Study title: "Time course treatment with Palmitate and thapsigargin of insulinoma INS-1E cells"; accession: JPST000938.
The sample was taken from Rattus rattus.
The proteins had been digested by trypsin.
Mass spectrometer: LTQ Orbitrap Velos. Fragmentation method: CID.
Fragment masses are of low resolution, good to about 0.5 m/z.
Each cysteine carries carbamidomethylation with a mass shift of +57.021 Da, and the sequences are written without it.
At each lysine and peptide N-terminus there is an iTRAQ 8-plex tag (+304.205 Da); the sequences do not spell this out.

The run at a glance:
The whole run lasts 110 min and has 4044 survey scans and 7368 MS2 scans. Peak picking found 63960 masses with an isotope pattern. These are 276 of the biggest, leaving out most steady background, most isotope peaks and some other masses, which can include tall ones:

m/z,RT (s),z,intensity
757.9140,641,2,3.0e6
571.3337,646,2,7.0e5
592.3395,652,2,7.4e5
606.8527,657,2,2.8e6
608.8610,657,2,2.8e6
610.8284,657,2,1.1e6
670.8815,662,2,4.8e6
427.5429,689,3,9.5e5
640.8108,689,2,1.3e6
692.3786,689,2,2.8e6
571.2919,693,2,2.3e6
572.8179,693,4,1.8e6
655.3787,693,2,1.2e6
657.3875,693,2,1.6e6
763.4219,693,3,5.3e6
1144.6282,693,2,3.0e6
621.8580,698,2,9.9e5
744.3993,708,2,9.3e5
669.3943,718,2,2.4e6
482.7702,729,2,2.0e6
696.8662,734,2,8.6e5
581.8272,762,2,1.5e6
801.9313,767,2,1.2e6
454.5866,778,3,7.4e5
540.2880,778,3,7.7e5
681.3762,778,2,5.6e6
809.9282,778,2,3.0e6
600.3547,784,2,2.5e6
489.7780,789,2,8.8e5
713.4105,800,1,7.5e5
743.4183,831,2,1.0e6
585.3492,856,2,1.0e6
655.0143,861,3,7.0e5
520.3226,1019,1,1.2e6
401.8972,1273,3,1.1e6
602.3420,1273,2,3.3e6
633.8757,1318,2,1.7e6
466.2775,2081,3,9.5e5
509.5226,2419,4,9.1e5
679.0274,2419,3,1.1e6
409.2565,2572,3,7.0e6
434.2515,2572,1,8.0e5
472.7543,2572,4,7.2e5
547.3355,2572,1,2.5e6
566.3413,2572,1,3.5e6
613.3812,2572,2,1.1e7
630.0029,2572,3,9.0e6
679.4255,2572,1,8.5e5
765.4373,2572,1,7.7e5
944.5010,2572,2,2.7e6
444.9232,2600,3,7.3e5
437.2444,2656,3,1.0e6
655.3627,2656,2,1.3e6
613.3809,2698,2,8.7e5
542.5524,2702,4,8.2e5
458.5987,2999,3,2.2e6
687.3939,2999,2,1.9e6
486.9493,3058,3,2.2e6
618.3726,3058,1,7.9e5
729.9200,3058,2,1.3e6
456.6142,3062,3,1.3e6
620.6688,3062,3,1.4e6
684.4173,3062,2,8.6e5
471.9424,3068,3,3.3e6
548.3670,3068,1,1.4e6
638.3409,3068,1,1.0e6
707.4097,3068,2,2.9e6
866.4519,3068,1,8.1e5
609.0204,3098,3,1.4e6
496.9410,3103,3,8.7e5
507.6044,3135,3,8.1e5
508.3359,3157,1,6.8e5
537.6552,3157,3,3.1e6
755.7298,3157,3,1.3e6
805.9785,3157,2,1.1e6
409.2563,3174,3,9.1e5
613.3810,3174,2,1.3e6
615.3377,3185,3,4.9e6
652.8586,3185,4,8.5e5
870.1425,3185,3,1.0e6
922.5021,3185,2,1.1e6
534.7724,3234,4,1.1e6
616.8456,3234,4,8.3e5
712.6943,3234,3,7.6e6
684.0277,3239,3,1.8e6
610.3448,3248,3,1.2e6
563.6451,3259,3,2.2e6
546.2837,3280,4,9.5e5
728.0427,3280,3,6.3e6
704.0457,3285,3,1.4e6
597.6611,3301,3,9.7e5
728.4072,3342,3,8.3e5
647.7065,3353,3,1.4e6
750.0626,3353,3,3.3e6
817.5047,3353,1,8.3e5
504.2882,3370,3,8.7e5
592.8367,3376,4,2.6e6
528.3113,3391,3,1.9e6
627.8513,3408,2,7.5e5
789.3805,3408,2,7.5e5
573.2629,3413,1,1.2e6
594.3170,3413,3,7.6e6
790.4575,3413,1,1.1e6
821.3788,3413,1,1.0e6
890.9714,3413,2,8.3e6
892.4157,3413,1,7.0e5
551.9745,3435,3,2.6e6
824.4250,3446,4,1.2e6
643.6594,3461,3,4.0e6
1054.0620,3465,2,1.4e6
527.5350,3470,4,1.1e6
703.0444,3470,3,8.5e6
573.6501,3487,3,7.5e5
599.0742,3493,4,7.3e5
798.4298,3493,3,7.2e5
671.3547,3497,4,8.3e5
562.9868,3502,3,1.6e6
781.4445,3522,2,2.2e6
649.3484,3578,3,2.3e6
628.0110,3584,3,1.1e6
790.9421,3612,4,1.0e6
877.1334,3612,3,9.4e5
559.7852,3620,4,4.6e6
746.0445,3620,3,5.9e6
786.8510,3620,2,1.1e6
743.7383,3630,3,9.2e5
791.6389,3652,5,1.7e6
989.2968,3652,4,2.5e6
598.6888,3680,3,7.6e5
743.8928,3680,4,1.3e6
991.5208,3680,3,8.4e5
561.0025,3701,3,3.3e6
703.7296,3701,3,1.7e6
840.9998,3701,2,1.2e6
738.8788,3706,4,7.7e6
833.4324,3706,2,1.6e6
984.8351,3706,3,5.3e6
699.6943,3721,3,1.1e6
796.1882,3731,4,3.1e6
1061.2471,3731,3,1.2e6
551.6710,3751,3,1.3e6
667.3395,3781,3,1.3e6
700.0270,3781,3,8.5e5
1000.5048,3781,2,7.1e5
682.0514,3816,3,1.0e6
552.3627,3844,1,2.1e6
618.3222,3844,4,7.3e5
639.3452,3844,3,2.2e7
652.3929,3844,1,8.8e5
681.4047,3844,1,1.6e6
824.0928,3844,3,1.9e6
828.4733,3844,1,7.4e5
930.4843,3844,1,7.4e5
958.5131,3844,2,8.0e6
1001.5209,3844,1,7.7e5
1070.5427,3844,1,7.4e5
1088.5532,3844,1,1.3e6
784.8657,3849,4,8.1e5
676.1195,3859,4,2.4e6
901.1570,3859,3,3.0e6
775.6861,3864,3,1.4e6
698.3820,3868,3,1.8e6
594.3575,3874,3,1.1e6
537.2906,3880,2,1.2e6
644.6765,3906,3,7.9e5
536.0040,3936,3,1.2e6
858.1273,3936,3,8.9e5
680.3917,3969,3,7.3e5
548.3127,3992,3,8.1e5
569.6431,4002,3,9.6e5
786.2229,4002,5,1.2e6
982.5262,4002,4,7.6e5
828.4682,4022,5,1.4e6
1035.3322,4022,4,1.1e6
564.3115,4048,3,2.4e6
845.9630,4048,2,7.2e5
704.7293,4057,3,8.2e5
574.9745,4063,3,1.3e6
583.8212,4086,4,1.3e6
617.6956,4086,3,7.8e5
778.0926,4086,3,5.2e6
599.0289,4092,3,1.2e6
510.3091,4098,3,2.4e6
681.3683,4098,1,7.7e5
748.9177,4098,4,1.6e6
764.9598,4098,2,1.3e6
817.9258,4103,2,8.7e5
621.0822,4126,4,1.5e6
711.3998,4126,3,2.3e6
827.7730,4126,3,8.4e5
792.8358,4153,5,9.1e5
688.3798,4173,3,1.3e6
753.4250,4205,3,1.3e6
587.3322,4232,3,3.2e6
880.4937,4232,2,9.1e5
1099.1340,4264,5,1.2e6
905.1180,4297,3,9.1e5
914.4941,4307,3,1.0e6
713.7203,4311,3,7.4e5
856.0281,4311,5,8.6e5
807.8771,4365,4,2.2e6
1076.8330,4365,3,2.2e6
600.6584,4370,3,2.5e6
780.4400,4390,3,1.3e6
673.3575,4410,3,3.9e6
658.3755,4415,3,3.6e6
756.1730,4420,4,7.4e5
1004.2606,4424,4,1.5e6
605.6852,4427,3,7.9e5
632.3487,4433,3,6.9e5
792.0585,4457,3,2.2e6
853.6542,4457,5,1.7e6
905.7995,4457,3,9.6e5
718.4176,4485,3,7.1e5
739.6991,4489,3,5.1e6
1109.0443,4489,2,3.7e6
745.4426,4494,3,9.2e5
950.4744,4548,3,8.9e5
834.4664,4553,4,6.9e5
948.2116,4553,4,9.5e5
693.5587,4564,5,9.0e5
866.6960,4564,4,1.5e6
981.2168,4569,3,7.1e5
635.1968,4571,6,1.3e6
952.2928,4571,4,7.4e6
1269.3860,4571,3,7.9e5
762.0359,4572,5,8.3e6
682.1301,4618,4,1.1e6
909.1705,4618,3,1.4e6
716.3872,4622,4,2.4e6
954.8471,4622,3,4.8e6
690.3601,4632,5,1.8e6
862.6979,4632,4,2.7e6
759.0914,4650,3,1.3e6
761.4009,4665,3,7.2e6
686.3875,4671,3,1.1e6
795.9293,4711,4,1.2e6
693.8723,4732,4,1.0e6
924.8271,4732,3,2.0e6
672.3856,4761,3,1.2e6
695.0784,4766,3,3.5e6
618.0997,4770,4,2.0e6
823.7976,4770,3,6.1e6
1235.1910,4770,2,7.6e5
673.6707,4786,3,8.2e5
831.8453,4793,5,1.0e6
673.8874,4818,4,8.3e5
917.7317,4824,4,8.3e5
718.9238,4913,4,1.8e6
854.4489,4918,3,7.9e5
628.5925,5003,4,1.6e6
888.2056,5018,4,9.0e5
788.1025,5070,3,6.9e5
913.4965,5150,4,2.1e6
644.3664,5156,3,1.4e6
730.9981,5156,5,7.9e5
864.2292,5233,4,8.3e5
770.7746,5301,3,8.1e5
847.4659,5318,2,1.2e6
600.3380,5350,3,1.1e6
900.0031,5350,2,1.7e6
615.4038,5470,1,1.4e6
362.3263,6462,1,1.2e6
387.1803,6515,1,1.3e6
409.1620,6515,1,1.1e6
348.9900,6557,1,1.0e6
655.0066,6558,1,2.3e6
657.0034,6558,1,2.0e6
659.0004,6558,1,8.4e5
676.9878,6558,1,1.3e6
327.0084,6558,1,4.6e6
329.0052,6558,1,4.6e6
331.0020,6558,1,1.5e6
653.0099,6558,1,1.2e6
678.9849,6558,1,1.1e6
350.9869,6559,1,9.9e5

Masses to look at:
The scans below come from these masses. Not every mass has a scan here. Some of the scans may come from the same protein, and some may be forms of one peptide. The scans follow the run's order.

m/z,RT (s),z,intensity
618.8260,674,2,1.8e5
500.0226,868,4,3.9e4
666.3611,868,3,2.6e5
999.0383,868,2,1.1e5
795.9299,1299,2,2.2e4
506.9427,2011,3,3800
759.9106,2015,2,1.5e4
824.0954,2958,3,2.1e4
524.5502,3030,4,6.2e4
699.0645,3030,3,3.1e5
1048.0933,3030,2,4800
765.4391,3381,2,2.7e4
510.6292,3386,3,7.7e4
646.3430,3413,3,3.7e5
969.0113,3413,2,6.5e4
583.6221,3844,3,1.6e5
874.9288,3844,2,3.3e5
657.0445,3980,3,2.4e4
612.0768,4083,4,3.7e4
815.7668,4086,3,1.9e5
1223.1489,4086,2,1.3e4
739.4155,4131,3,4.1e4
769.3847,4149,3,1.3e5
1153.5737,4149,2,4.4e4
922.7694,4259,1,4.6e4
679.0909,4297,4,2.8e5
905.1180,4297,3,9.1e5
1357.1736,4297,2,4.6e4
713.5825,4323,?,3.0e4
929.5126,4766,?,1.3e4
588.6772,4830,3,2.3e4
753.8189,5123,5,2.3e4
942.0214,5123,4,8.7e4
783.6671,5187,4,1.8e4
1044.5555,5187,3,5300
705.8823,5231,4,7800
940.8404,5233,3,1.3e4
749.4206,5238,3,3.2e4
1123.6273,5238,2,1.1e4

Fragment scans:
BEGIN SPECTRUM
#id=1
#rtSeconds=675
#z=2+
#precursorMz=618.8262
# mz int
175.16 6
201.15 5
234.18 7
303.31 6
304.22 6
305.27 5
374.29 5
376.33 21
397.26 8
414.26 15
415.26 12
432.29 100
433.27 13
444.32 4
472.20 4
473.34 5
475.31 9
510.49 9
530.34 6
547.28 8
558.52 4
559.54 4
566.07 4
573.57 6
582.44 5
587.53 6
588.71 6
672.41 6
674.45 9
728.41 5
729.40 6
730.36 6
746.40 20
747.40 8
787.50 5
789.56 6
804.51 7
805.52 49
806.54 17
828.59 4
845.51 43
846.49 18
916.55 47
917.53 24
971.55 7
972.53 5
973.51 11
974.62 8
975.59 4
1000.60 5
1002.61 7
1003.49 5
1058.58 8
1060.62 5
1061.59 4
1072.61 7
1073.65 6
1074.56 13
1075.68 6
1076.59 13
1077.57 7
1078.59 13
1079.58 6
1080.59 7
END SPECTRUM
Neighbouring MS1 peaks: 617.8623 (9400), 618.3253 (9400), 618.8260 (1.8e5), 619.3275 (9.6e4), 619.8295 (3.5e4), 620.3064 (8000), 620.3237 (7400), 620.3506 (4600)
Assignments: none made
Assignment: no peptide assigned

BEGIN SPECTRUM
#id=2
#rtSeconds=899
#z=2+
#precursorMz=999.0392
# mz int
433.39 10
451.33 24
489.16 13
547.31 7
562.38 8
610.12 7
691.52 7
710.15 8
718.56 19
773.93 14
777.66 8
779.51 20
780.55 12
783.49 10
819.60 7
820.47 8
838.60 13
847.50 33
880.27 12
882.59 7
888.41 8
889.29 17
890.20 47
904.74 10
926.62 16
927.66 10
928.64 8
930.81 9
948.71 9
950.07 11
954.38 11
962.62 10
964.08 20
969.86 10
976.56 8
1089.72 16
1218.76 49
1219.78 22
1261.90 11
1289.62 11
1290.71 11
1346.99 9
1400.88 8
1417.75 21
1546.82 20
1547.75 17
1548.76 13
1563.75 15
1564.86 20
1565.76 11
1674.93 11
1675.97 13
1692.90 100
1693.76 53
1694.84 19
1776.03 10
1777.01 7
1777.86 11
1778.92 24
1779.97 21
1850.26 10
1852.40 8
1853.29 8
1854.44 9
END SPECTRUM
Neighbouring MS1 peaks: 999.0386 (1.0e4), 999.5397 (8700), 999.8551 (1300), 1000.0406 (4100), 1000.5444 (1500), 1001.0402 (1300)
Assignments:
- 433.39: b1+ or y1-H2O+
- 451.33: y1+
- 562.38: y2-H2O+
- 610.12: b7++
- 691.52: y3-NH3+
- 718.56: b3+
- 773.93: b10++ or y10-H2O++
- 779.51: y4+
- 780.55: y4+ isotope
- 819.60: a4+
- 847.50: b4+
- 976.56: b5+
- 1089.72: b6+
- 1218.76: b7+
- 1219.78: b7+ isotope
- 1289.62: b8+
- 1290.71: b8+ isotope
- 1417.75: b9+
- 1546.82: b10+
- 1547.75: b10+ isotope
- 1564.86: y10+
- 1565.76: y10+ isotope
Assignment: QREEEIEAQEK (0.99)
From: DnaJ homolog subfamily C member 8 (Dnajc8, Q642C0, Rattus norvegicus)

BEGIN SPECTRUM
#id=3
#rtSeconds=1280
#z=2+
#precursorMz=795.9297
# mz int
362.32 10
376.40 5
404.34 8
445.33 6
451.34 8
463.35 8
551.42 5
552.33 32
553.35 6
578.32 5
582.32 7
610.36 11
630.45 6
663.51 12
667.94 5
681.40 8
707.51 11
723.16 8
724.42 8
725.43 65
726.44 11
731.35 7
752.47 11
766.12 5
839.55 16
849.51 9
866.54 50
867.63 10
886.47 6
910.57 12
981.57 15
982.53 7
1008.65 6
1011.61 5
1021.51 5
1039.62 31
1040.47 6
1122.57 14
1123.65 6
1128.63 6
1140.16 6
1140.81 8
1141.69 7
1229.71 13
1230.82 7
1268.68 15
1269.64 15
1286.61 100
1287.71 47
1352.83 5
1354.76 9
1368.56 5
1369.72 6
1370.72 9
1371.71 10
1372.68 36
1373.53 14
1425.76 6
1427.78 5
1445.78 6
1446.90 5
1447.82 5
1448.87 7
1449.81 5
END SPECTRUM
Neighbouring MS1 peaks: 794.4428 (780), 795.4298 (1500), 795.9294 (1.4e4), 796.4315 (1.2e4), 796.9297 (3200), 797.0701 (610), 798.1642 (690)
Assignments:
- 362.32: b1+
- 445.33: b2-H2O+
- 451.34: y1+
- 463.35: b2+
- 552.33: y2+
- 553.35: y2+ isotope
- 582.32: a3+
- 610.36: b3+
- 663.51: y3-H2O+
- 681.40: y3+
- 707.51: b4-H2O+
- 725.43: b4+
- 726.44: b4+ isotope
- 752.47: y4+
- 839.55: b5+
- 849.51: y5-NH3+
- 866.54: y5+
- 867.63: y5+ isotope
- 910.57: b6+
- 981.57: y6+
- 982.53: y6+ isotope
- 1011.61: a7+
- 1021.51: b7-H2O+
- 1039.62: b7+
- 1040.47: b7+ isotope
- 1122.57: b8-H2O+
- 1128.63: y7+
- 1229.71: y8+
- 1230.82: y8+ isotope
Assignment: GTFDNAETK (0.99)
From: Cytoplasmic dynein 1 heavy chain 1 (Dync1h1, P38650, Rattus norvegicus)

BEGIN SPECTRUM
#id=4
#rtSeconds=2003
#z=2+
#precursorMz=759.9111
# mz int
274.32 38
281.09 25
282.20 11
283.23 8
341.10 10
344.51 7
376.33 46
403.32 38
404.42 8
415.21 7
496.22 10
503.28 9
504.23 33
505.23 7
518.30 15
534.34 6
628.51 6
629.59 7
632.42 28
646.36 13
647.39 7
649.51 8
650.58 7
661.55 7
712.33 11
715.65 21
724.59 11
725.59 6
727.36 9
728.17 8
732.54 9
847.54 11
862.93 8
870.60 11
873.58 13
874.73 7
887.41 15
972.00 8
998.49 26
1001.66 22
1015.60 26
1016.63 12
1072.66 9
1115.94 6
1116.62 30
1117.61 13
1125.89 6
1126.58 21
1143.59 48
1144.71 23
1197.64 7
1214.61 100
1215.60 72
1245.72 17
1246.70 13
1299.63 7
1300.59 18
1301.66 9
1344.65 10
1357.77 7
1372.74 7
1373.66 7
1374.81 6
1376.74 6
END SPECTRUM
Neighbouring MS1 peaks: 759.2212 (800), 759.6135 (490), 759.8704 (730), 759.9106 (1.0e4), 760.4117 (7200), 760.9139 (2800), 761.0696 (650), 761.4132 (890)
Assignments:
- 274.32: y2+
- 376.33: b1+
- 403.32: y3+
- 404.42: y3+ isotope
- 504.23: b2+
- 505.23: b2+ isotope
- 518.30: y4+
- 628.51: y5-H2O+
- 632.42: b3+
- 646.36: y5+
- 732.54: a4+
- 873.58: b5+
- 874.73: b5+ isotope
- 887.41: y7+
- 998.49: y8-NH3+
- 1001.66: b6+
- 1015.60: y8+
- 1016.63: y8+ isotope
- 1116.62: b7+
- 1117.61: b7+ isotope
- 1126.58: y9-NH3+
- 1143.59: y9+
- 1144.71: y9+ isotope
- 1245.72: b8+
- 1246.70: b8+ isotope
- 1344.65: b9+
Assignment: AQQQLQDEVR (0.99)
From: Mitotic arrest deficient 1 like 1 (Mad1l1, A0A8I6A596, Rattus norvegicus)

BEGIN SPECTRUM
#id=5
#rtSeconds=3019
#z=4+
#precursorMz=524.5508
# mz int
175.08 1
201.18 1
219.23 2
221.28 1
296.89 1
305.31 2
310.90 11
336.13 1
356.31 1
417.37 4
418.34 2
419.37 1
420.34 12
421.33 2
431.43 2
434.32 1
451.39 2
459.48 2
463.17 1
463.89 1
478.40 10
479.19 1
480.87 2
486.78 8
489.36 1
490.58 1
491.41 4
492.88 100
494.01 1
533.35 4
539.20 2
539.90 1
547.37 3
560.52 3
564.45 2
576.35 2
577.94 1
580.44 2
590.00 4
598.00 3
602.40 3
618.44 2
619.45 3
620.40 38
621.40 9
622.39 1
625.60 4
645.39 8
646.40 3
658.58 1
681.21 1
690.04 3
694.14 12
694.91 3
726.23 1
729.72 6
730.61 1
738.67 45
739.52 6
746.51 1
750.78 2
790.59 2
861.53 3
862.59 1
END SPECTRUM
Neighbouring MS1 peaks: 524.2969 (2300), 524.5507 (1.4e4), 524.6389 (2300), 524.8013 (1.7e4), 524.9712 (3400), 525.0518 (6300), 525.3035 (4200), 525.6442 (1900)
Assignments:
- 310.90: b3++
- 417.37: y3+
- 420.34: b1+
- 421.33: b1+ isotope
- 459.48: b6++
- 486.78: y10-H2O+++
- 491.41: a2+
- 492.88: y10+++
- 590.00: y7++
- 602.40: b3-H2O+
- 620.40: b3+
- 621.40: b3+ isotope
- 625.60: y8++
- 645.39: y5+
- 646.40: y5+ isotope
- 690.04: y9++
- 738.67: y10++
Assignment: DVTPEATKEVIER (0.99)
From: Isoform 2 of Gephyrin (Gphn, Q03555-3, Rattus norvegicus) (or a close relative)

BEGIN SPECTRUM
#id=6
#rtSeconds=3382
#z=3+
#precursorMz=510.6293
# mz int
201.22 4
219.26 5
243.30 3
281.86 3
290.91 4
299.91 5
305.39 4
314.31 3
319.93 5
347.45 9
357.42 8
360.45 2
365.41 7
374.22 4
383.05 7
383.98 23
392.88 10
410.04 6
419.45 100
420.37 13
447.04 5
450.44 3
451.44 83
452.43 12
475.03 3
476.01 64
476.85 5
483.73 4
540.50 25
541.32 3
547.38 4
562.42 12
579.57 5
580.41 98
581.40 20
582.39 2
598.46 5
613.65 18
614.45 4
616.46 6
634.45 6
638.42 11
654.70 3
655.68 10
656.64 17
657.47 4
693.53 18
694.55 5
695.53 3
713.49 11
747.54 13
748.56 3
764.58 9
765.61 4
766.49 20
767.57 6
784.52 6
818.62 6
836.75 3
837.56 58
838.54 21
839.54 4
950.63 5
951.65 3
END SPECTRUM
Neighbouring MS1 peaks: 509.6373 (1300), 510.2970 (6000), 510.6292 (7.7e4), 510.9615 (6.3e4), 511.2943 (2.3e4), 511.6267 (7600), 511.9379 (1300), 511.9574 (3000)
Assignments:
- 347.45: y3++
- 383.98: b4++
- 419.45: b5++
- 447.04: y5++
- 451.44: y1+
- 452.43: y1+ isotope
- 476.01: b6++
- 540.50: b7++
- 562.42: y2-H2O+
- 580.41: y2+
- 581.40: y2+ isotope
- 638.42: b3+
- 693.53: y3+
- 694.55: y3+ isotope
- 747.54: y4-NH3+
- 764.58: y4+
- 765.61: y4+ isotope
- 766.49: b4+
- 767.57: b4+ isotope
- 837.56: b5+
- 838.54: b5+ isotope
- 950.63: b6+
- 951.65: b6+ isotope
Assignment: DAFQALEK (0.99)
From: Twinfilin-1 (Twf1, Q5RJR2, Rattus norvegicus)

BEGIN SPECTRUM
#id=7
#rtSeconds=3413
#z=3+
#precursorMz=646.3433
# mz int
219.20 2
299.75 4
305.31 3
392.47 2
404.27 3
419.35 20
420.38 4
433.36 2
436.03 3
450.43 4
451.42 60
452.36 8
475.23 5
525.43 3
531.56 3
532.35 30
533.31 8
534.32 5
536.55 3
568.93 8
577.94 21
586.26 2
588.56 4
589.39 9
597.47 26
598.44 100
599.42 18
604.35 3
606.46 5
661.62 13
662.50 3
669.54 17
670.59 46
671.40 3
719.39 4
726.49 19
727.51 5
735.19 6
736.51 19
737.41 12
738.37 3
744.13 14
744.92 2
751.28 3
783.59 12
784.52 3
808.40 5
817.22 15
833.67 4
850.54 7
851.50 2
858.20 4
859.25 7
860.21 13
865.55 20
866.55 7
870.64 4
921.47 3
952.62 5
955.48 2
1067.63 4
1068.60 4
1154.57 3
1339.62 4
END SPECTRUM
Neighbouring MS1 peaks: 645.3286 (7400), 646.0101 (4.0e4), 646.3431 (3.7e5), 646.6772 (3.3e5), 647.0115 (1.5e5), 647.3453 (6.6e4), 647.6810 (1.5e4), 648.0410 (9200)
Assignments:
- 299.75: y2++
- 392.47: y5++
- 419.35: b1+
- 420.38: b1+ isotope
- 436.03: y6++
- 451.42: y1+
- 452.36: y1+ isotope
- 525.43: b7-H2O++
- 532.35: b2+
- 533.31: b2+ isotope
- 568.93: b8-H2O++
- 577.94: b8++
- 589.39: b3+
- 597.47: b9-H2O++
- 598.44: y2+
- 599.42: y2+ isotope
- 606.46: b9++
- 661.62: b11-H2O++
- 669.54: y3+
- 670.59: b11++
- 726.49: y4+
- 727.51: y4+ isotope
- 736.51: b4+
- 737.41: b4+ isotope
- 744.13: b12++
- 783.59: y5+
- 784.52: y5+ isotope
- 865.55: b5+
- 866.55: b5+ isotope
- 870.64: y6+
- 952.62: b6+
- 1067.63: b7+
- 1068.60: b7+ isotope
- 1154.57: b8+
- 1339.62: b11+
Assignment: NIGFESDSGGAFK (0.99)
From: Nuclear pore complex protein Nup50 (Nup50, O08587, Rattus norvegicus)

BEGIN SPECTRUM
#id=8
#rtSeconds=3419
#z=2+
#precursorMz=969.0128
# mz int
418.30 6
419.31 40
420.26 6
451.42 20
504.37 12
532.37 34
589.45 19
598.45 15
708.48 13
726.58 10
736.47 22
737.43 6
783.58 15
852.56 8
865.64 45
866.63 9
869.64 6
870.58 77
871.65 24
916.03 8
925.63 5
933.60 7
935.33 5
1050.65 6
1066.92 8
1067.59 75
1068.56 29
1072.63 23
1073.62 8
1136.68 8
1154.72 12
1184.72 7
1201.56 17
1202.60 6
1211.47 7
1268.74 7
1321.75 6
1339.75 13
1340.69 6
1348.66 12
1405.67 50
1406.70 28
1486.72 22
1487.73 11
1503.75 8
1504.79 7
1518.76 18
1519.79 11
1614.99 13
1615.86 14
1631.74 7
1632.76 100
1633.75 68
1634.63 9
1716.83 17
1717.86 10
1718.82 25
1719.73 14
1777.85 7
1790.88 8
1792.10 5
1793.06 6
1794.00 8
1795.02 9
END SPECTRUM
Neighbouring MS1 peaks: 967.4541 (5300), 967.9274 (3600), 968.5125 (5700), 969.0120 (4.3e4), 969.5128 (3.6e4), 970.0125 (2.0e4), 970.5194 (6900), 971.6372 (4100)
Same neutral mass as scan 7, at another charge and at about the same time. Shared peaks include scan 7's b7+, b8+, b11+, y1+, y2+, y4+, y5+ and y6+.
Assignments:
- 419.31: b1+
- 420.26: b1+ isotope
- 451.42: y1+
- 504.37: a2+
- 532.37: b2+
- 589.45: b3+
- 598.45: y2+
- 708.48: a4+ or y4-H2O+
- 726.58: y4+
- 736.47: b4+
- 737.43: b4+ isotope
- 783.58: y5+
- 852.56: y6-H2O+
- 865.64: b5+
- 866.63: b5+ isotope
- 870.58: y6+
- 871.65: y6+ isotope
- 1050.65: b7-NH3+
- 1067.59: b7+
- 1068.56: b7+ isotope
- 1072.63: y8+
- 1073.62: y8+ isotope
- 1136.68: b8-H2O+
- 1154.72: b8+
- 1184.72: y9-NH3+
- 1201.56: y9+
- 1202.60: y9+ isotope
- 1268.74: b10+
- 1321.75: b11-H2O+
- 1339.75: b11+
- 1340.69: b11+ isotope
- 1348.66: y10+
- 1405.67: y11+
- 1406.70: y11+ isotope
- 1486.72: b12+
- 1487.73: b12+ isotope
- 1518.76: y12+
- 1519.79: y12+ isotope
Assignment: NIGFESDSGGAFK (0.99)
From: Nuclear pore complex protein Nup50 (Nup50, O08587, Rattus norvegicus)

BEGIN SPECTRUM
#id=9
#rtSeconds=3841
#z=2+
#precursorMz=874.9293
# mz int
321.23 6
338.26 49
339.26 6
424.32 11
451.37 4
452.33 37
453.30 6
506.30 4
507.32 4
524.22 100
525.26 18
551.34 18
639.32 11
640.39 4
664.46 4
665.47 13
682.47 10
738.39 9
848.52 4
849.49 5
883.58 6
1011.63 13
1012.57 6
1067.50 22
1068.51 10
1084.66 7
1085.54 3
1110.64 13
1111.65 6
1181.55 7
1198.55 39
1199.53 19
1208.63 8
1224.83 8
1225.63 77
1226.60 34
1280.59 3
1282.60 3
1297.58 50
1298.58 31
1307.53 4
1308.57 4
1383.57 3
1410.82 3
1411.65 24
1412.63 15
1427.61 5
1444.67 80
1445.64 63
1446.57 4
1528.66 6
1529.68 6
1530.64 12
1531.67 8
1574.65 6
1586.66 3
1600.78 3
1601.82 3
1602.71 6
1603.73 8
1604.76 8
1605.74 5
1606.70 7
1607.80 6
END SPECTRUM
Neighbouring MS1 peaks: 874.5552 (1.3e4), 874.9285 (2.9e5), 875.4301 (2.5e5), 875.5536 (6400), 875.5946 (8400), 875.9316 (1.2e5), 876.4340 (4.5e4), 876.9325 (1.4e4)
Assignments:
- 321.23: y2-NH3+
- 338.26: y2+
- 424.32: a1+
- 452.33: b1+
- 453.30: b1+ isotope
- 506.30: y4-H2O+
- 507.32: y4-NH3+
- 524.22: y4+
- 525.26: y4+ isotope
- 551.34: b2+
- 639.32: y5+
- 640.39: y5+ isotope
- 665.47: b3+
- 738.39: y6+
- 848.52: y7-H2O+
- 849.49: y7-NH3+
- 883.58: b4+
- 1011.63: b5+
- 1012.57: b5+ isotope
- 1067.50: y8-NH3+
- 1068.51: y8-NH3+ isotope
- 1084.66: y8+
- 1085.54: y8+ isotope
- 1110.64: b6+
- 1111.65: b6+ isotope
- 1181.55: y9-NH3+
- 1198.55: y9+
- 1199.53: y9+ isotope
- 1208.63: b7-NH3+
- 1225.63: b7+
- 1226.60: b7+ isotope
- 1280.59: y10-NH3+
- 1282.60: b8+
- 1297.58: y10+
- 1298.58: y10+ isotope
- 1411.65: b9+
- 1412.63: b9+ isotope
- 1574.65: b10+
Assignment: FVNW[Dioxidation]QVDGEYR (0.90)
From: Mitochondrial import receptor subunit TOM40 homolog (Tomm40, Q75Q40, Rattus norvegicus)

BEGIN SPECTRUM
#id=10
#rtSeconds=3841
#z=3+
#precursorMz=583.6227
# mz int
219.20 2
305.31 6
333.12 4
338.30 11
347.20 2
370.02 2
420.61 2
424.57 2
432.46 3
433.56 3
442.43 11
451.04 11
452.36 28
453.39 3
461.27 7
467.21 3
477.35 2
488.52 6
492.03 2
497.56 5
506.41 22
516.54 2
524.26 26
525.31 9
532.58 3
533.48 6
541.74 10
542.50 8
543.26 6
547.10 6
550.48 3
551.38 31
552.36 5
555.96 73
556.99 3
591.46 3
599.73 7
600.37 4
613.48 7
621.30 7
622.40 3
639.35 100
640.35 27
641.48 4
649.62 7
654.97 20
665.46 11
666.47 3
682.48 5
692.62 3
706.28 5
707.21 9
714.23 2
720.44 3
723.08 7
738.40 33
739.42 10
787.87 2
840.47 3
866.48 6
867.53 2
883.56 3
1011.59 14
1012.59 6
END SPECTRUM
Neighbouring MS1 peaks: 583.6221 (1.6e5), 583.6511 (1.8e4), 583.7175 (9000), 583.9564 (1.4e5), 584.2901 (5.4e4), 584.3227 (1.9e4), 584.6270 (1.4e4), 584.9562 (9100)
The same neutral mass as scan 9, at another charge and at about the same time. The peaks in common include that scan's b2+, b3+, b4+, b5+, y2+, y4+, y5+ and y6+.
Assignments:
- 338.30: y2+
- 442.43: b4++
- 452.36: b1+
- 453.39: b1+ isotope
- 467.21: y3+
- 506.41: b5++
- 524.26: y4+
- 525.31: y4+ isotope
- 551.38: b2+
- 552.36: b2+ isotope
- 555.96: b6++
- 639.35: y5+
- 640.35: y5+ isotope
- 665.46: b3+
- 666.47: b3+ isotope
- 720.44: y6-H2O+
- 738.40: y6+
- 739.42: y6+ isotope
- 883.56: b4+
- 1011.59: b5+
- 1012.59: b5+ isotope
Assignment: FVNW[Dioxidation]QVDGEYR (0.90)
From: Mitochondrial import receptor subunit TOM40 homolog (Tomm40, Q75Q40, Rattus norvegicus)

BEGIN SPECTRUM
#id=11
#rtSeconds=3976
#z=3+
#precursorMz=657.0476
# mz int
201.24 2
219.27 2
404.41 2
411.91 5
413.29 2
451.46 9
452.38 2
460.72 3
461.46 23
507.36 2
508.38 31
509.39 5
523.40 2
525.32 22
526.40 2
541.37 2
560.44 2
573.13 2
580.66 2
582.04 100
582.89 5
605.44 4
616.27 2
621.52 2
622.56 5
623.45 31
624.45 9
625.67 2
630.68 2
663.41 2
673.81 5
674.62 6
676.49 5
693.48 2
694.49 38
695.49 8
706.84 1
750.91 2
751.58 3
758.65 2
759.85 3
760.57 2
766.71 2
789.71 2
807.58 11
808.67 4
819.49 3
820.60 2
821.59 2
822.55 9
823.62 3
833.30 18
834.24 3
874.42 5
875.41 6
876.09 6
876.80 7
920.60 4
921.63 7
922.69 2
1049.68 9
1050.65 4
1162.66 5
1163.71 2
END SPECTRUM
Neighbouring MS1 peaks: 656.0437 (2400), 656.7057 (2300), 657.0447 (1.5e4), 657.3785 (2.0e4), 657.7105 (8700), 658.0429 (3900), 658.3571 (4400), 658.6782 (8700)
Assignments:
- 404.41: y5++
- 451.46: y1+
- 452.38: y1+ isotope
- 508.38: y2+
- 509.39: y2+ isotope
- 523.40: b2+
- 582.04: b8++
- 622.56: b3+
- 623.45: y3+
- 624.45: y3+ isotope
- 674.62: y10++
- 676.49: y4-H2O+
- 694.49: y4+
- 695.49: y4+ isotope
- 807.58: y5+
- 808.67: y5+ isotope
- 822.55: b5+
- 823.62: b5+ isotope
- 920.60: y6+
- 921.63: b6+
- 922.69: b6+ isotope
- 1049.68: b7+
- 1050.65: b7+ isotope
- 1162.66: b8+
- 1163.71: b8+ isotope
Assignment: AM[Oxidation]VEAVQLIADGK (0.99)
From: 10-formyltetrahydrofolate dehydrogenase (Aldh1l2, A0A8I5ZRH3, Rattus norvegicus)

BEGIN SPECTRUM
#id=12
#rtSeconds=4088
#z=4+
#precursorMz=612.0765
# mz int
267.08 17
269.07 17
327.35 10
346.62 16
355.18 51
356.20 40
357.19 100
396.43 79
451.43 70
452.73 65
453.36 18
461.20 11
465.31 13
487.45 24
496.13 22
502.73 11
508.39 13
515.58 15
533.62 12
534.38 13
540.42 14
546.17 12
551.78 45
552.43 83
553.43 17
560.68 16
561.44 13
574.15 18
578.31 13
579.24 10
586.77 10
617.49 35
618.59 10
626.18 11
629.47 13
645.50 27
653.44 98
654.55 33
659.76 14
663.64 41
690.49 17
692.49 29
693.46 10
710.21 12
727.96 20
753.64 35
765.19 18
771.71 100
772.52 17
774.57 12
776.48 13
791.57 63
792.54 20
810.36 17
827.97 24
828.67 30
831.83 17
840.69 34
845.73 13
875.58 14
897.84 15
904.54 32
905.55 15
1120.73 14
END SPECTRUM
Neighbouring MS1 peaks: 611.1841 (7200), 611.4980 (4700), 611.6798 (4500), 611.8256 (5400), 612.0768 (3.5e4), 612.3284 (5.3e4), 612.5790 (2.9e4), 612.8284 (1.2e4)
Assignments:
- 327.35: y3++
- 451.43: y1+
- 465.31: b1+
- 552.43: y2+
- 553.43: y2+ isotope
- 578.31: b2+
- 653.44: y3+
- 654.55: y3+ isotope
- 663.64: y9++
- 690.49: b9++
- 692.49: b3+
- 693.46: b3+ isotope
- 727.96: y10++
- 771.71: y11++
- 791.57: b4+
- 792.54: b4+ isotope
- 827.97: y12++
- 840.69: b12++
- 904.54: b5+
- 905.55: b5+ isotope
- 1120.73: b7+
Assignment: CINVLSEVCGQDITTK (0.99)
From: Protein phosphatase 2 scaffold subunit A alpha (Ppp2r1a, A0ABK0M661, Rattus norvegicus)

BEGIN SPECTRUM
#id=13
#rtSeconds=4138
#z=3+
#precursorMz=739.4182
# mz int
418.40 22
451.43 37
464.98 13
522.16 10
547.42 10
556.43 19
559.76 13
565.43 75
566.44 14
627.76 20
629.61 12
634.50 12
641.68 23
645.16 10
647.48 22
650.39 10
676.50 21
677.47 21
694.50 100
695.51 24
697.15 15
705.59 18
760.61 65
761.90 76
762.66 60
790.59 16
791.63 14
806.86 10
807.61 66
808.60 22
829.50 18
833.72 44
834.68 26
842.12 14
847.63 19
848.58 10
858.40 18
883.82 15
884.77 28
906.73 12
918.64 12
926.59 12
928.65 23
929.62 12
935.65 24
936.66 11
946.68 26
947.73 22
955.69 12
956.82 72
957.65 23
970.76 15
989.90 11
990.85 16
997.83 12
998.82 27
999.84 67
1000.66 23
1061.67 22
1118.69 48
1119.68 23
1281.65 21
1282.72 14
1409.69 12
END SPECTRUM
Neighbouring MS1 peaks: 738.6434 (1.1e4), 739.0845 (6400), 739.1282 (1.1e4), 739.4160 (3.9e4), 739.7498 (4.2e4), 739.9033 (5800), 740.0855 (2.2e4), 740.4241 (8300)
Assignments:
- 418.40: b1+
- 451.43: y1+
- 464.98: b7-H2O++
- 547.42: y2-H2O+
- 565.43: y2+
- 566.44: y2+ isotope
- 641.68: b10++
- 647.48: b4+
- 676.50: y3-H2O+ or y9-H2O++
- 677.47: y3-NH3+
- 694.50: y3+
- 695.51: y3+ isotope
- 705.59: b11++
- 760.61: b5+
- 761.90: b12++
- 790.59: y4-NH3+
- 807.61: y4+
- 808.60: y4+ isotope
- 847.63: b6+
- 848.58: b6+ isotope
- 883.82: b14++
- 918.64: y5-NH3+
- 928.65: b7-H2O+
- 929.62: b7-H2O+ isotope
- 935.65: y5+
- 936.66: y5+ isotope
- 946.68: b7+
- 1061.67: b8+
- 1118.69: b9+
- 1119.68: b9+ isotope
Assignment: LGTALSVDGYQLENK (0.99)
From: Myomegalin (Pde4dip, Q9WUJ3, Rattus norvegicus)

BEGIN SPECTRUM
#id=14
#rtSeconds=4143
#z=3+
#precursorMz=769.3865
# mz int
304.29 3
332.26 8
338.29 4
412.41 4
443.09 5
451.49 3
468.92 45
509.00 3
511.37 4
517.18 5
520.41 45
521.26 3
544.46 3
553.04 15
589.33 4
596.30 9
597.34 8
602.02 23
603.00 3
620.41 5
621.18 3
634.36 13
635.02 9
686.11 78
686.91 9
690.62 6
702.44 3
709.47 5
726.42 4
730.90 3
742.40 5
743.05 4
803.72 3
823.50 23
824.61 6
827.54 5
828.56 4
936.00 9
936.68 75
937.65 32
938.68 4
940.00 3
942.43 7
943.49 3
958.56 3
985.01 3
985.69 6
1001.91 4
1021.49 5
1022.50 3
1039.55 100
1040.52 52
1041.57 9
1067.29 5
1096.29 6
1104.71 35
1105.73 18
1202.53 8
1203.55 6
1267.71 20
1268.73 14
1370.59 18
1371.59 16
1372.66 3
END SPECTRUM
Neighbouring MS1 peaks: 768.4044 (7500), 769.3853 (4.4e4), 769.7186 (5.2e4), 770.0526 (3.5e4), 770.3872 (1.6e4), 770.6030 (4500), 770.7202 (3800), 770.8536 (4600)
Assignments:
- 338.29: y2+
- 468.92: b5++
- 520.41: y8++
- 553.04: b7++
- 596.30: b2+
- 602.02: y9++
- 634.36: b8++
- 686.11: y11++
- 709.47: b3+
- 726.42: y5+
- 742.40: y12++
- 823.50: b4+
- 824.61: b4+ isotope
- 827.54: y6+
- 936.68: b5+
- 937.65: b5+ isotope
- 942.43: y7+
- 943.49: y7+ isotope
- 985.01: b14++
- 1021.49: y8-H2O+
- 1039.55: y8+
- 1040.52: y8+ isotope
- 1104.71: b7+
- 1105.73: b7+ isotope
- 1202.53: y9+
- 1203.55: y9+ isotope
- 1267.71: b8+
- 1268.73: b8+ isotope
- 1370.59: y11+
- 1371.59: y11+ isotope
Assignment: YQLNLPAYPDTECVYR (0.99)
From: NAD(P)H-hydrate epimerase (Naxe, B0BNM1, Rattus norvegicus)

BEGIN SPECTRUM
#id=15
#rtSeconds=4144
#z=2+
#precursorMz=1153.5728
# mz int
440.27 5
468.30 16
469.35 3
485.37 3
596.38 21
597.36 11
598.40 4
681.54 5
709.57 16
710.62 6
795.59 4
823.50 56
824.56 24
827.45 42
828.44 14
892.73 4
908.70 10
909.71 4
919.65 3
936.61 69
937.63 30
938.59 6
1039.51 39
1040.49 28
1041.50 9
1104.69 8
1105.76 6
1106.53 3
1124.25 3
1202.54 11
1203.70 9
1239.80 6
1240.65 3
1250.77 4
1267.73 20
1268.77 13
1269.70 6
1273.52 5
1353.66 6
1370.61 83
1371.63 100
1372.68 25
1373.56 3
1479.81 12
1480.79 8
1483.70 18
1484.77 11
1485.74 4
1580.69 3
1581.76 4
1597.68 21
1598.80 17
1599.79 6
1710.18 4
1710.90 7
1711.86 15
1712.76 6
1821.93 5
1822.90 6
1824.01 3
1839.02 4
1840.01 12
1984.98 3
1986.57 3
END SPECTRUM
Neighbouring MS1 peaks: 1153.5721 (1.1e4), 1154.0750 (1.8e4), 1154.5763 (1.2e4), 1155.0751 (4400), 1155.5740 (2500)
Same neutral mass as scan 14, in a different charge state and at about the same time. Recurring here: that scan's b4+, b5+, b7+, b8+, y6+, y8+, y9+ and y11+.
Assignments:
- 440.27: a1+
- 468.30: b1+
- 469.35: b1+ isotope
- 596.38: b2+
- 597.36: y4+
- 598.40: y4+ isotope
- 681.54: a3+
- 709.57: b3+
- 710.62: b3+ isotope
- 795.59: a4+
- 823.50: b4+
- 824.56: b4+ isotope
- 827.45: y6+
- 828.44: y6+ isotope
- 908.70: a5+
- 919.65: b5-NH3+
- 936.61: b5+
- 937.63: b5+ isotope
- 1039.51: y8+
- 1040.49: y8+ isotope
- 1104.69: b7+
- 1105.76: b7+ isotope
- 1202.54: y9+
- 1203.70: y9+ isotope
- 1239.80: a8+
- 1250.77: b8-NH3+
- 1267.73: b8+
- 1268.77: b8+ isotope
- 1273.52: y10+
- 1353.66: y11-NH3+
- 1370.61: y11+
- 1479.81: b10+
- 1480.79: b10+ isotope
- 1483.70: y12+
- 1484.77: y12+ isotope
- 1597.68: y13+
- 1598.80: y13+ isotope
- 1710.90: y14+
- 1821.93: y15-NH3+
- 1822.90: y15-NH3+ isotope
- 1839.02: y15+
Assignment: YQLNLPAYPDTECVYR (0.99)
From: NAD(P)H-hydrate epimerase (Naxe, B0BNM1, Rattus norvegicus)

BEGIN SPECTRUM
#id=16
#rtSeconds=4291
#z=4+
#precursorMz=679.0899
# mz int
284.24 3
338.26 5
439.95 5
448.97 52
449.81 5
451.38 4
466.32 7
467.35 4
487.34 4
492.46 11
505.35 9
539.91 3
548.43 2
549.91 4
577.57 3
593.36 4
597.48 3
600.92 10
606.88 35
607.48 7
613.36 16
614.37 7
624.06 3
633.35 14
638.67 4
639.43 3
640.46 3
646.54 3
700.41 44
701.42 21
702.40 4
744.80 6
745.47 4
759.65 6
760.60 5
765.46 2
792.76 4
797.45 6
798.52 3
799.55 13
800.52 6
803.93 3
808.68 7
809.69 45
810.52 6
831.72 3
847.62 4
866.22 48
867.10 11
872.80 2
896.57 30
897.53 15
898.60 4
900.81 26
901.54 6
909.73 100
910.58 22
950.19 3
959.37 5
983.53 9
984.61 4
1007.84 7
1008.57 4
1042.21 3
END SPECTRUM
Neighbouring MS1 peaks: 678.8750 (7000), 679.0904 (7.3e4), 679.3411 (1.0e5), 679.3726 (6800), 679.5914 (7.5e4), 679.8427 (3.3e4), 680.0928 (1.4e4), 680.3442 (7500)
Assignments:
- 338.26: y2+
- 448.97: y7++
- 466.32: y3+
- 487.34: b2-H2O+
- 492.46: y8++
- 505.35: b2+
- 613.36: y4+
- 614.37: y4+ isotope
- 700.41: y5+
- 701.42: y5+ isotope
- 797.45: b4+
- 798.52: b4+ isotope
- 799.55: y6+
- 800.52: y6+ isotope
- 809.69: b11++
- 866.22: b12++
- 896.57: y7+
- 897.53: y7+ isotope
- 900.81: b13-H2O++ or b13-NH3++
- 909.73: b13++
- 983.53: y8+
- 984.61: y8+ isotope
Assignment: SIYEGDESFRELSPVSFQYR (0.99)
From: RWD domain-containing protein 4 (Rwdd4, Q569B7, Rattus norvegicus)

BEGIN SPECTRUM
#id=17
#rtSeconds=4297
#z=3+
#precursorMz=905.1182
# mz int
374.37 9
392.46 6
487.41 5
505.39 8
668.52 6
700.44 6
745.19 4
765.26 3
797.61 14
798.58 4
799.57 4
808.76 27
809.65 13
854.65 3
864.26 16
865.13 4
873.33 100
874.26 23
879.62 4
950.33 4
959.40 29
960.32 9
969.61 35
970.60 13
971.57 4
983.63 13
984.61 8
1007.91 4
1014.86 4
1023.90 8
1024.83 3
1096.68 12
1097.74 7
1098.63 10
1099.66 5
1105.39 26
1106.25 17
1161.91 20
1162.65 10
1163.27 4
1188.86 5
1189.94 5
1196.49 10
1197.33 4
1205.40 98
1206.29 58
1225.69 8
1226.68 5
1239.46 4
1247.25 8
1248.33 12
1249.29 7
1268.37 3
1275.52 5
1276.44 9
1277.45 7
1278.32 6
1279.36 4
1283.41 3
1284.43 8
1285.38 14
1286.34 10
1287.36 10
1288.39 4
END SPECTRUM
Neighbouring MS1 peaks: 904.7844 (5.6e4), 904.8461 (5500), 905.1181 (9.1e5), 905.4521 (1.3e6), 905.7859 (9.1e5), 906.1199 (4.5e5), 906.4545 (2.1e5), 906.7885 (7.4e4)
The same neutral mass as scan 16, in a different charge state and at about the same time. Recurring here: scan 16's b2+, b4+, y5+ and y8+.
Assignments:
- 392.46: b1+
- 487.41: b2-H2O+
- 505.39: b2+
- 668.52: b3+
- 700.44: y5+
- 745.19: b10++
- 797.61: b4+
- 798.58: b4+ isotope
- 808.76: y13++
- 854.65: b5+
- 864.26: y14-H2O++
- 873.33: y14++
- 879.62: y7-NH3+
- 959.40: y16++
- 969.61: b6+
- 970.60: b6+ isotope
- 983.63: y8+
- 984.61: y8+ isotope
- 1023.90: y17++
- 1096.68: y9+
- 1097.74: y9+ isotope
- 1098.63: b7+
- 1099.66: b7+ isotope
- 1105.39: y18++
- 1161.91: y19++
- 1188.86: b18++
- 1225.69: y10+
- 1226.68: y10+ isotope
Assignment: SIYEGDESFRELSPVSFQYR (0.99)
From: RWD domain-containing protein 4 (Rwdd4, Q569B7, Rattus norvegicus)

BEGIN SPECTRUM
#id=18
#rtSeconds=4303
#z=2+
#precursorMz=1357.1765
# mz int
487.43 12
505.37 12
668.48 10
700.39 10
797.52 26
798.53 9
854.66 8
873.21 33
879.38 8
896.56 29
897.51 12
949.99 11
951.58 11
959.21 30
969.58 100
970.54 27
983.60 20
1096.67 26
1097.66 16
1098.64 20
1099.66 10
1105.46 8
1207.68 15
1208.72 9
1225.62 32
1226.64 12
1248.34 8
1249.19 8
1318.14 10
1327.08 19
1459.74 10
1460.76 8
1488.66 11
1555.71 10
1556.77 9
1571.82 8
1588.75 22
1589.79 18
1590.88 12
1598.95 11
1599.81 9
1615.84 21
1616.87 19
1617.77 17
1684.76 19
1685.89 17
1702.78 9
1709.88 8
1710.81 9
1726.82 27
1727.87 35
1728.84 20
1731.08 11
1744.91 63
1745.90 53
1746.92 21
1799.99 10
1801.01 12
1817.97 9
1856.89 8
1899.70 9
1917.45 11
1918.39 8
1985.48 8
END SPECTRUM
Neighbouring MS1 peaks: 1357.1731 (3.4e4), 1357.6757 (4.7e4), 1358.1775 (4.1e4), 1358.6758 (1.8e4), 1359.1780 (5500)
The same neutral mass as scan 17, at another charge and at about the same time. The peaks in common include scan 17's b6+, b7+, y5+, y8+, y9+, y10+, y14++ and y16++.
Assignments:
- 487.43: b2-H2O+
- 505.37: b2+
- 668.48: b3+
- 700.39: y5+
- 797.52: b4+
- 798.53: b4+ isotope
- 854.66: b5+
- 873.21: y14++
- 896.56: y7+
- 897.51: y7+ isotope
- 951.58: b6-H2O+
- 959.21: y16++
- 969.58: b6+
- 970.54: b6+ isotope
- 983.60: y8+
- 1096.67: y9+
- 1097.66: y9+ isotope
- 1098.64: b7+
- 1099.66: b7+ isotope
- 1207.68: y10-H2O+
- 1225.62: y10+
- 1226.64: y10+ isotope
- 1488.66: b10+
- 1615.84: y13+
- 1616.87: y13+ isotope
- 1727.87: y14-NH3+
- 1728.84: y14-NH3+ isotope
- 1731.08: b12+
- 1744.91: y14+
- 1745.90: y14+ isotope
- 1799.99: b13-H2O+
- 1801.01: b13-NH3+
- 1817.97: b13+
Assignment: SIYEGDESFRELSPVSFQYR (0.99)
From: RWD domain-containing protein 4 (Rwdd4, Q569B7, Rattus norvegicus)

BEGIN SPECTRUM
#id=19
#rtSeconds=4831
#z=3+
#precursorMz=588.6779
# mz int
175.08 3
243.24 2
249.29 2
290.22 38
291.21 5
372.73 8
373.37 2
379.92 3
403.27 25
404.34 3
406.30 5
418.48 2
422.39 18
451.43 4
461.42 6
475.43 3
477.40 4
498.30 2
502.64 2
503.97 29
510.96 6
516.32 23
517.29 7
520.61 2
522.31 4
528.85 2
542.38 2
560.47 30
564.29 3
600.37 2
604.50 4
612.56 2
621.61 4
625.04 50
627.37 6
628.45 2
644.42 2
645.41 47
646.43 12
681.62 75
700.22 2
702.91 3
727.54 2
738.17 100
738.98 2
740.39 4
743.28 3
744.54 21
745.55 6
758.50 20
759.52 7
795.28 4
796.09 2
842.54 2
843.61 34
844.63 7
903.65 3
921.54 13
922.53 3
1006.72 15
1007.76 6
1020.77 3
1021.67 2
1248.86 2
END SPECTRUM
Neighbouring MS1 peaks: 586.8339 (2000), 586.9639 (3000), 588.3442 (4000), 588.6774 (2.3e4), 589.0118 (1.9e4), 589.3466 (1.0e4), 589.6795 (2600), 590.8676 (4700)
Assignments:
- 175.08: y1+
- 290.22: y2+
- 372.73: b5++
- 379.92: y6++
- 403.27: y3+
- 404.34: y3+ isotope
- 406.30: b1+
- 422.39: b6++
- 461.42: y7++
- 477.40: b2+
- 498.30: y4-H2O+
- 503.97: b7++
- 510.96: y8++
- 516.32: y4+
- 517.29: y4+ isotope
- 560.47: y9++ or b8++
- 625.04: b9++
- 645.41: y5+ or b4+
- 681.62: b10++
- 738.17: b11++
- 744.54: b5+
- 745.55: b5+ isotope
- 758.50: y6+
- 759.52: y6+ isotope
- 843.61: b6+
- 844.63: b6+ isotope
- 921.54: y7+
- 922.53: y7+ isotope
- 1006.72: b7+
- 1007.76: b7+ isotope
- 1020.77: y8+
- 1021.67: y8+ isotope
- 1248.86: b9+
Assignment: TAPAVVYIEILDR (0.99)
From: Serine protease HTRA2, mitochondrial (Htra2, F7FLZ6, Rattus norvegicus)

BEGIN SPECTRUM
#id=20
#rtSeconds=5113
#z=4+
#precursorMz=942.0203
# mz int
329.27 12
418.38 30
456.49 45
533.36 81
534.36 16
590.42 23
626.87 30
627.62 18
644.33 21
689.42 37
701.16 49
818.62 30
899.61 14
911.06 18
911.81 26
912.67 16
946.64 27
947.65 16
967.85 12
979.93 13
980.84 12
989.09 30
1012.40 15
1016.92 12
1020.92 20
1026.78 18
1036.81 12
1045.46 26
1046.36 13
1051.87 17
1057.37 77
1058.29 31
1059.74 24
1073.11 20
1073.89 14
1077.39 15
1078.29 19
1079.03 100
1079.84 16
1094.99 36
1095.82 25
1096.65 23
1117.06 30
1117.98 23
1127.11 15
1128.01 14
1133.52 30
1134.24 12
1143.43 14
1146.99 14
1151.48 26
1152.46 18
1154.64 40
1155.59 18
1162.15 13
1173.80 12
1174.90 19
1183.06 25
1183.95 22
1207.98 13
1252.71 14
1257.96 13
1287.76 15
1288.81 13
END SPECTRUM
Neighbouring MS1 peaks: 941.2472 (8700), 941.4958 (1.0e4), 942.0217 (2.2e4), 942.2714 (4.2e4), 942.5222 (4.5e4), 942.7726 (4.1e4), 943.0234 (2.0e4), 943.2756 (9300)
Assignments:
- 329.27: y3+
- 418.38: b1+
- 456.49: y8++
- 533.36: b2+
- 534.36: b2+ isotope
- 590.42: b3+
- 689.42: b4+
- 701.16: b10++
- 818.62: b5+
- 911.81: y8+
- 912.67: y8+ isotope
- 946.64: b6+
- 947.65: b6+ isotope
- 1020.92: y18++
- 1026.78: y9+
- 1059.74: b7+
- 1073.11: b17++
- 1077.39: y19++
- 1117.06: y30+++
- 1127.11: y20++
- 1151.48: b18++
- 1173.80: b8+
- 1252.71: y11+
- 1287.76: b9+
- 1288.81: b9+ isotope
Assignment: IDGVEQLNNILVIGM[Oxidation]TNRPDLIDEALLRPGR (0.99)
From: Vesicle-fusing ATPase (Nsf, Q9QUL6, Rattus norvegicus)

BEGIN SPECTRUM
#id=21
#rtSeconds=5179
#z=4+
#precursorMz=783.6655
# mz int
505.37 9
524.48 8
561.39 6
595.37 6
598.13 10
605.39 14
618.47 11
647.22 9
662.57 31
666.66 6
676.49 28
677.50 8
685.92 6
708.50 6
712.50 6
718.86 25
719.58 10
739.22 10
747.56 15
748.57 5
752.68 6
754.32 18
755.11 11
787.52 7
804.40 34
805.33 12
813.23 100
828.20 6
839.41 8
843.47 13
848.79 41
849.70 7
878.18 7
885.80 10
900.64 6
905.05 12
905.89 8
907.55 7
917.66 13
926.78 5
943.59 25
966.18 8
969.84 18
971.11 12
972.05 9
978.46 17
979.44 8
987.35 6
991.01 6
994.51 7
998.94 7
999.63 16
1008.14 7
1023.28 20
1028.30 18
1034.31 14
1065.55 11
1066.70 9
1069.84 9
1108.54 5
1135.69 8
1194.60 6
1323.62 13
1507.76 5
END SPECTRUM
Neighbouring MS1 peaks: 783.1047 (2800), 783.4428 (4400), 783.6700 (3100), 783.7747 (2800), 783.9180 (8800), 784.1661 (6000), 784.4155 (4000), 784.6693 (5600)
Assignments:
- 505.37: b2+
- 605.39: y5+
- 618.47: b3+
- 662.57: b9++
- 676.49: y6+
- 677.50: y6+ isotope
- 747.56: b4+
- 748.57: b4+ isotope
- 754.32: b11++
- 787.52: y7-NH3+
- 804.40: y7+
- 805.33: y7+ isotope
- 813.23: y11++
- 848.79: y12++
- 905.05: y13++
- 907.55: b5+
- 917.66: y8+
- 969.84: y14++
- 994.51: b6+
- 1034.31: y15++
- 1065.55: b7+
- 1069.84: y16++
- 1135.69: y9+
- 1194.60: b8+
- 1323.62: b9+
- 1507.76: b11+
Assignment: SLLECSAEEIAGKW[Dioxidation]LQATDLTR (0.90)
From: E3 ubiquitin-protein ligase (Ubr2, D5MTH0, Rattus norvegicus)

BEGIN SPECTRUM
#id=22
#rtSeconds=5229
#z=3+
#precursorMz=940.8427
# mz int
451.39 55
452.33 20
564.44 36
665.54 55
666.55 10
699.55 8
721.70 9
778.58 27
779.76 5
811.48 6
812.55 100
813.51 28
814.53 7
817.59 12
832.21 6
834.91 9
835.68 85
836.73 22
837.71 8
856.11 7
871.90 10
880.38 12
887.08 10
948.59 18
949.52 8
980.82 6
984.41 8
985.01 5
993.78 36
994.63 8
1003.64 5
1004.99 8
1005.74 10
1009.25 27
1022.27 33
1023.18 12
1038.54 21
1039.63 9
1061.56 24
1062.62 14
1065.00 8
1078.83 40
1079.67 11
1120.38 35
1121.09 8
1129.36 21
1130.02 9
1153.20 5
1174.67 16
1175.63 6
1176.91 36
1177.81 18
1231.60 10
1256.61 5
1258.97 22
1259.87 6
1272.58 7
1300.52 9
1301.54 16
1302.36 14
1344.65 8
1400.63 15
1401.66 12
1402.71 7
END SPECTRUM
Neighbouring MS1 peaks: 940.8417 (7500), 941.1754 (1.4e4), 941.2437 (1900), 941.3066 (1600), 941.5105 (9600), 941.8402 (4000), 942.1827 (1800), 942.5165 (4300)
Assignments:
- 451.39: y1+
- 564.44: y2+
- 665.54: y3+
- 666.55: y3+ isotope
- 699.55: b3+
- 778.58: y4+
- 779.76: y4+ isotope
- 812.55: b4+
- 813.51: b4+ isotope
- 817.59: y5-H2O+
- 835.68: y5+
- 836.73: y5+ isotope
- 880.38: b12++
- 948.59: y6+
- 949.52: y6+ isotope
- 993.78: b14++
- 1004.99: y15++
- 1022.27: b15++
- 1038.54: b6+
- 1039.63: b6+ isotope
- 1061.56: y16++ or y7+
- 1078.83: b16++
- 1120.38: b17-H2O++
- 1129.36: b17++
- 1176.91: y8+
- 1177.81: y8+ isotope
- 1272.58: b8+
- 1400.63: b9+
- 1401.66: b9+ isotope
Assignment: FSCIPESM[Oxidation]QPFDLLGITIK (0.99)
From: Multivesicular body subunit 12B (Mvb12b, A0ABK0L6V2, Rattus norvegicus)

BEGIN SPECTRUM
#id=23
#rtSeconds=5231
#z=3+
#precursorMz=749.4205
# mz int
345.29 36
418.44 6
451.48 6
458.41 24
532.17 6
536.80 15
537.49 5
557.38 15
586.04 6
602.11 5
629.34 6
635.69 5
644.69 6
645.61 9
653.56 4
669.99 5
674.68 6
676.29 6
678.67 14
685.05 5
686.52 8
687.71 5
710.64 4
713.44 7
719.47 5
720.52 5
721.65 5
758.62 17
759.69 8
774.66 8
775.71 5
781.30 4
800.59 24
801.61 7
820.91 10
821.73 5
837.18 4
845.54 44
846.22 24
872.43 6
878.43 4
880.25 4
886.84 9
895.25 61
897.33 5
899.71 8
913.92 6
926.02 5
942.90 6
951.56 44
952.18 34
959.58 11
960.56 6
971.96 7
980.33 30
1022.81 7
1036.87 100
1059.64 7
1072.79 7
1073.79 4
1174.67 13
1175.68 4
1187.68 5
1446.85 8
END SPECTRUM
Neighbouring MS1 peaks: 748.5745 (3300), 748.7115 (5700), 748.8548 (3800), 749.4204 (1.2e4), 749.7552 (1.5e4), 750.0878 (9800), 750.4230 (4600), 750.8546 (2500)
Assignments:
- 345.29: y3+
- 418.44: b1+
- 458.41: y4+
- 557.38: y5+
- 645.61: b3+
- 674.68: b9++
- 686.52: y6+
- 687.71: y6+ isotope
- 758.62: b4+
- 759.69: b4+ isotope
- 800.59: y7+
- 845.54: b12++ or b5+
- 895.25: b13++
- 899.71: y8+
- 951.56: b14++
- 959.58: b6+
- 960.56: b6+ isotope
- 980.33: b15++
- 1036.87: b16++
- 1059.64: y9+
- 1072.79: b7+
- 1073.79: b7+ isotope
- 1174.67: y10+
- 1175.68: y10+ isotope
- 1187.68: b8+
- 1446.85: b10+
Assignment: LNIISNLDCVNEVIGIR (0.99)
From: Protein phosphatase 2 scaffold subunit A alpha (Ppp2r1a, A0ABK0M661, Rattus norvegicus)

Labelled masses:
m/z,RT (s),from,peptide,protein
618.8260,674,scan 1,no label,-
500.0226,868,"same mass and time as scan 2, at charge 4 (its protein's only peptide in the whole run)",QREEEIEAQEK,Dnajc8 (rests on one peptide)
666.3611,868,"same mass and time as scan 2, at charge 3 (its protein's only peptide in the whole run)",QREEEIEAQEK,Dnajc8 (rests on one peptide)
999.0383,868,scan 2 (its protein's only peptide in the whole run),QREEEIEAQEK,Dnajc8 (rests on one peptide)
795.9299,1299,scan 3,GTFDNAETK,Dync1h1
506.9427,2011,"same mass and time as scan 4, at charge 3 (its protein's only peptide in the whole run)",AQQQLQDEVR,Mad1l1 (rests on one peptide)
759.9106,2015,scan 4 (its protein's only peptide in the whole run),AQQQLQDEVR,Mad1l1 (rests on one peptide)
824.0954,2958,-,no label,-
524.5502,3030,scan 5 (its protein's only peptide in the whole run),DVTPEATKEVIER,Gphn (or a close relative) (rests on one peptide)
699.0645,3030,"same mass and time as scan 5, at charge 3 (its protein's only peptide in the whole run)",DVTPEATKEVIER,Gphn (or a close relative) (rests on one peptide)
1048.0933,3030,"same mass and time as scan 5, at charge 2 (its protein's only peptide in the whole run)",DVTPEATKEVIER,Gphn (or a close relative) (rests on one peptide)
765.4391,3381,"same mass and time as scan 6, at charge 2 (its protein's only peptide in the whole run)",DAFQALEK,Twf1 (rests on one peptide)
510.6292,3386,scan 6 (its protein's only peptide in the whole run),DAFQALEK,Twf1 (rests on one peptide)
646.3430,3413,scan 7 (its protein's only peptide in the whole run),NIGFESDSGGAFK,Nup50 (rests on one peptide)
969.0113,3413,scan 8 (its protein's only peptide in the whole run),NIGFESDSGGAFK,Nup50 (rests on one peptide)
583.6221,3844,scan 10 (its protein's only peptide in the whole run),FVNW[Dioxidation]QVDGEYR,Tomm40 (rests on one peptide)
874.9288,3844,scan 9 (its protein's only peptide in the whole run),FVNW[Dioxidation]QVDGEYR,Tomm40 (rests on one peptide)
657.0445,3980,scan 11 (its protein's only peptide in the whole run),AM[Oxidation]VEAVQLIADGK,Aldh1l2 (rests on one peptide)
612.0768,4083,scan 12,CINVLSEVCGQDITTK,Ppp2r1a
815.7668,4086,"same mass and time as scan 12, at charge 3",CINVLSEVCGQDITTK,Ppp2r1a
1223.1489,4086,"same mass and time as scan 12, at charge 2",CINVLSEVCGQDITTK,Ppp2r1a
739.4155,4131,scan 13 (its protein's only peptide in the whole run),LGTALSVDGYQLENK,Pde4dip (rests on one peptide)
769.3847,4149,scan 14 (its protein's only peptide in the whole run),YQLNLPAYPDTECVYR,Naxe (rests on one peptide)
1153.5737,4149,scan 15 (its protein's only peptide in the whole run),YQLNLPAYPDTECVYR,Naxe (rests on one peptide)
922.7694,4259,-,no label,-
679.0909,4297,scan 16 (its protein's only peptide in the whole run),SIYEGDESFRELSPVSFQYR,Rwdd4 (rests on one peptide)
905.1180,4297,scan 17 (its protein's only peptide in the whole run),SIYEGDESFRELSPVSFQYR,Rwdd4 (rests on one peptide)
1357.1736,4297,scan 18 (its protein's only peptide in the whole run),SIYEGDESFRELSPVSFQYR,Rwdd4 (rests on one peptide)
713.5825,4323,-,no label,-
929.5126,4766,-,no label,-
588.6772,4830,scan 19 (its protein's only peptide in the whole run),TAPAVVYIEILDR,Htra2 (rests on one peptide)
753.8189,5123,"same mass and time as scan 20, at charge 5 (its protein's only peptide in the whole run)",IDGVEQLNNILVIGM[Oxidation]TNRPDLIDEALLRPGR,Nsf (rests on one peptide)
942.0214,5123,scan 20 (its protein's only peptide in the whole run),IDGVEQLNNILVIGM[Oxidation]TNRPDLIDEALLRPGR,Nsf (rests on one peptide)
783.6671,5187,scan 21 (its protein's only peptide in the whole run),SLLECSAEEIAGKW[Dioxidation]LQATDLTR,Ubr2 (rests on one peptide)
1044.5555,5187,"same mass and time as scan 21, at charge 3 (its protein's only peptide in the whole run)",SLLECSAEEIAGKW[Dioxidation]LQATDLTR,Ubr2 (rests on one peptide)
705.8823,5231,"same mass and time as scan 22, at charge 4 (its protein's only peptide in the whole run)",FSCIPESM[Oxidation]QPFDLLGITIK,Mvb12b (rests on one peptide)
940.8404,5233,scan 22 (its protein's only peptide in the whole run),FSCIPESM[Oxidation]QPFDLLGITIK,Mvb12b (rests on one peptide)
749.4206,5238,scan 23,LNIISNLDCVNEVIGIR,Ppp2r1a
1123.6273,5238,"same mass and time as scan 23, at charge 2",LNIISNLDCVNEVIGIR,Ppp2r1a

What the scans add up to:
- Scans 12 and 23: 2 peptides of Protein phosphatase 2 scaffold subunit A alpha (Ppp2r1a, A0ABK0M661, Rattus norvegicus). These scans cover residues 382-398 and 504-519 of its 593 residues.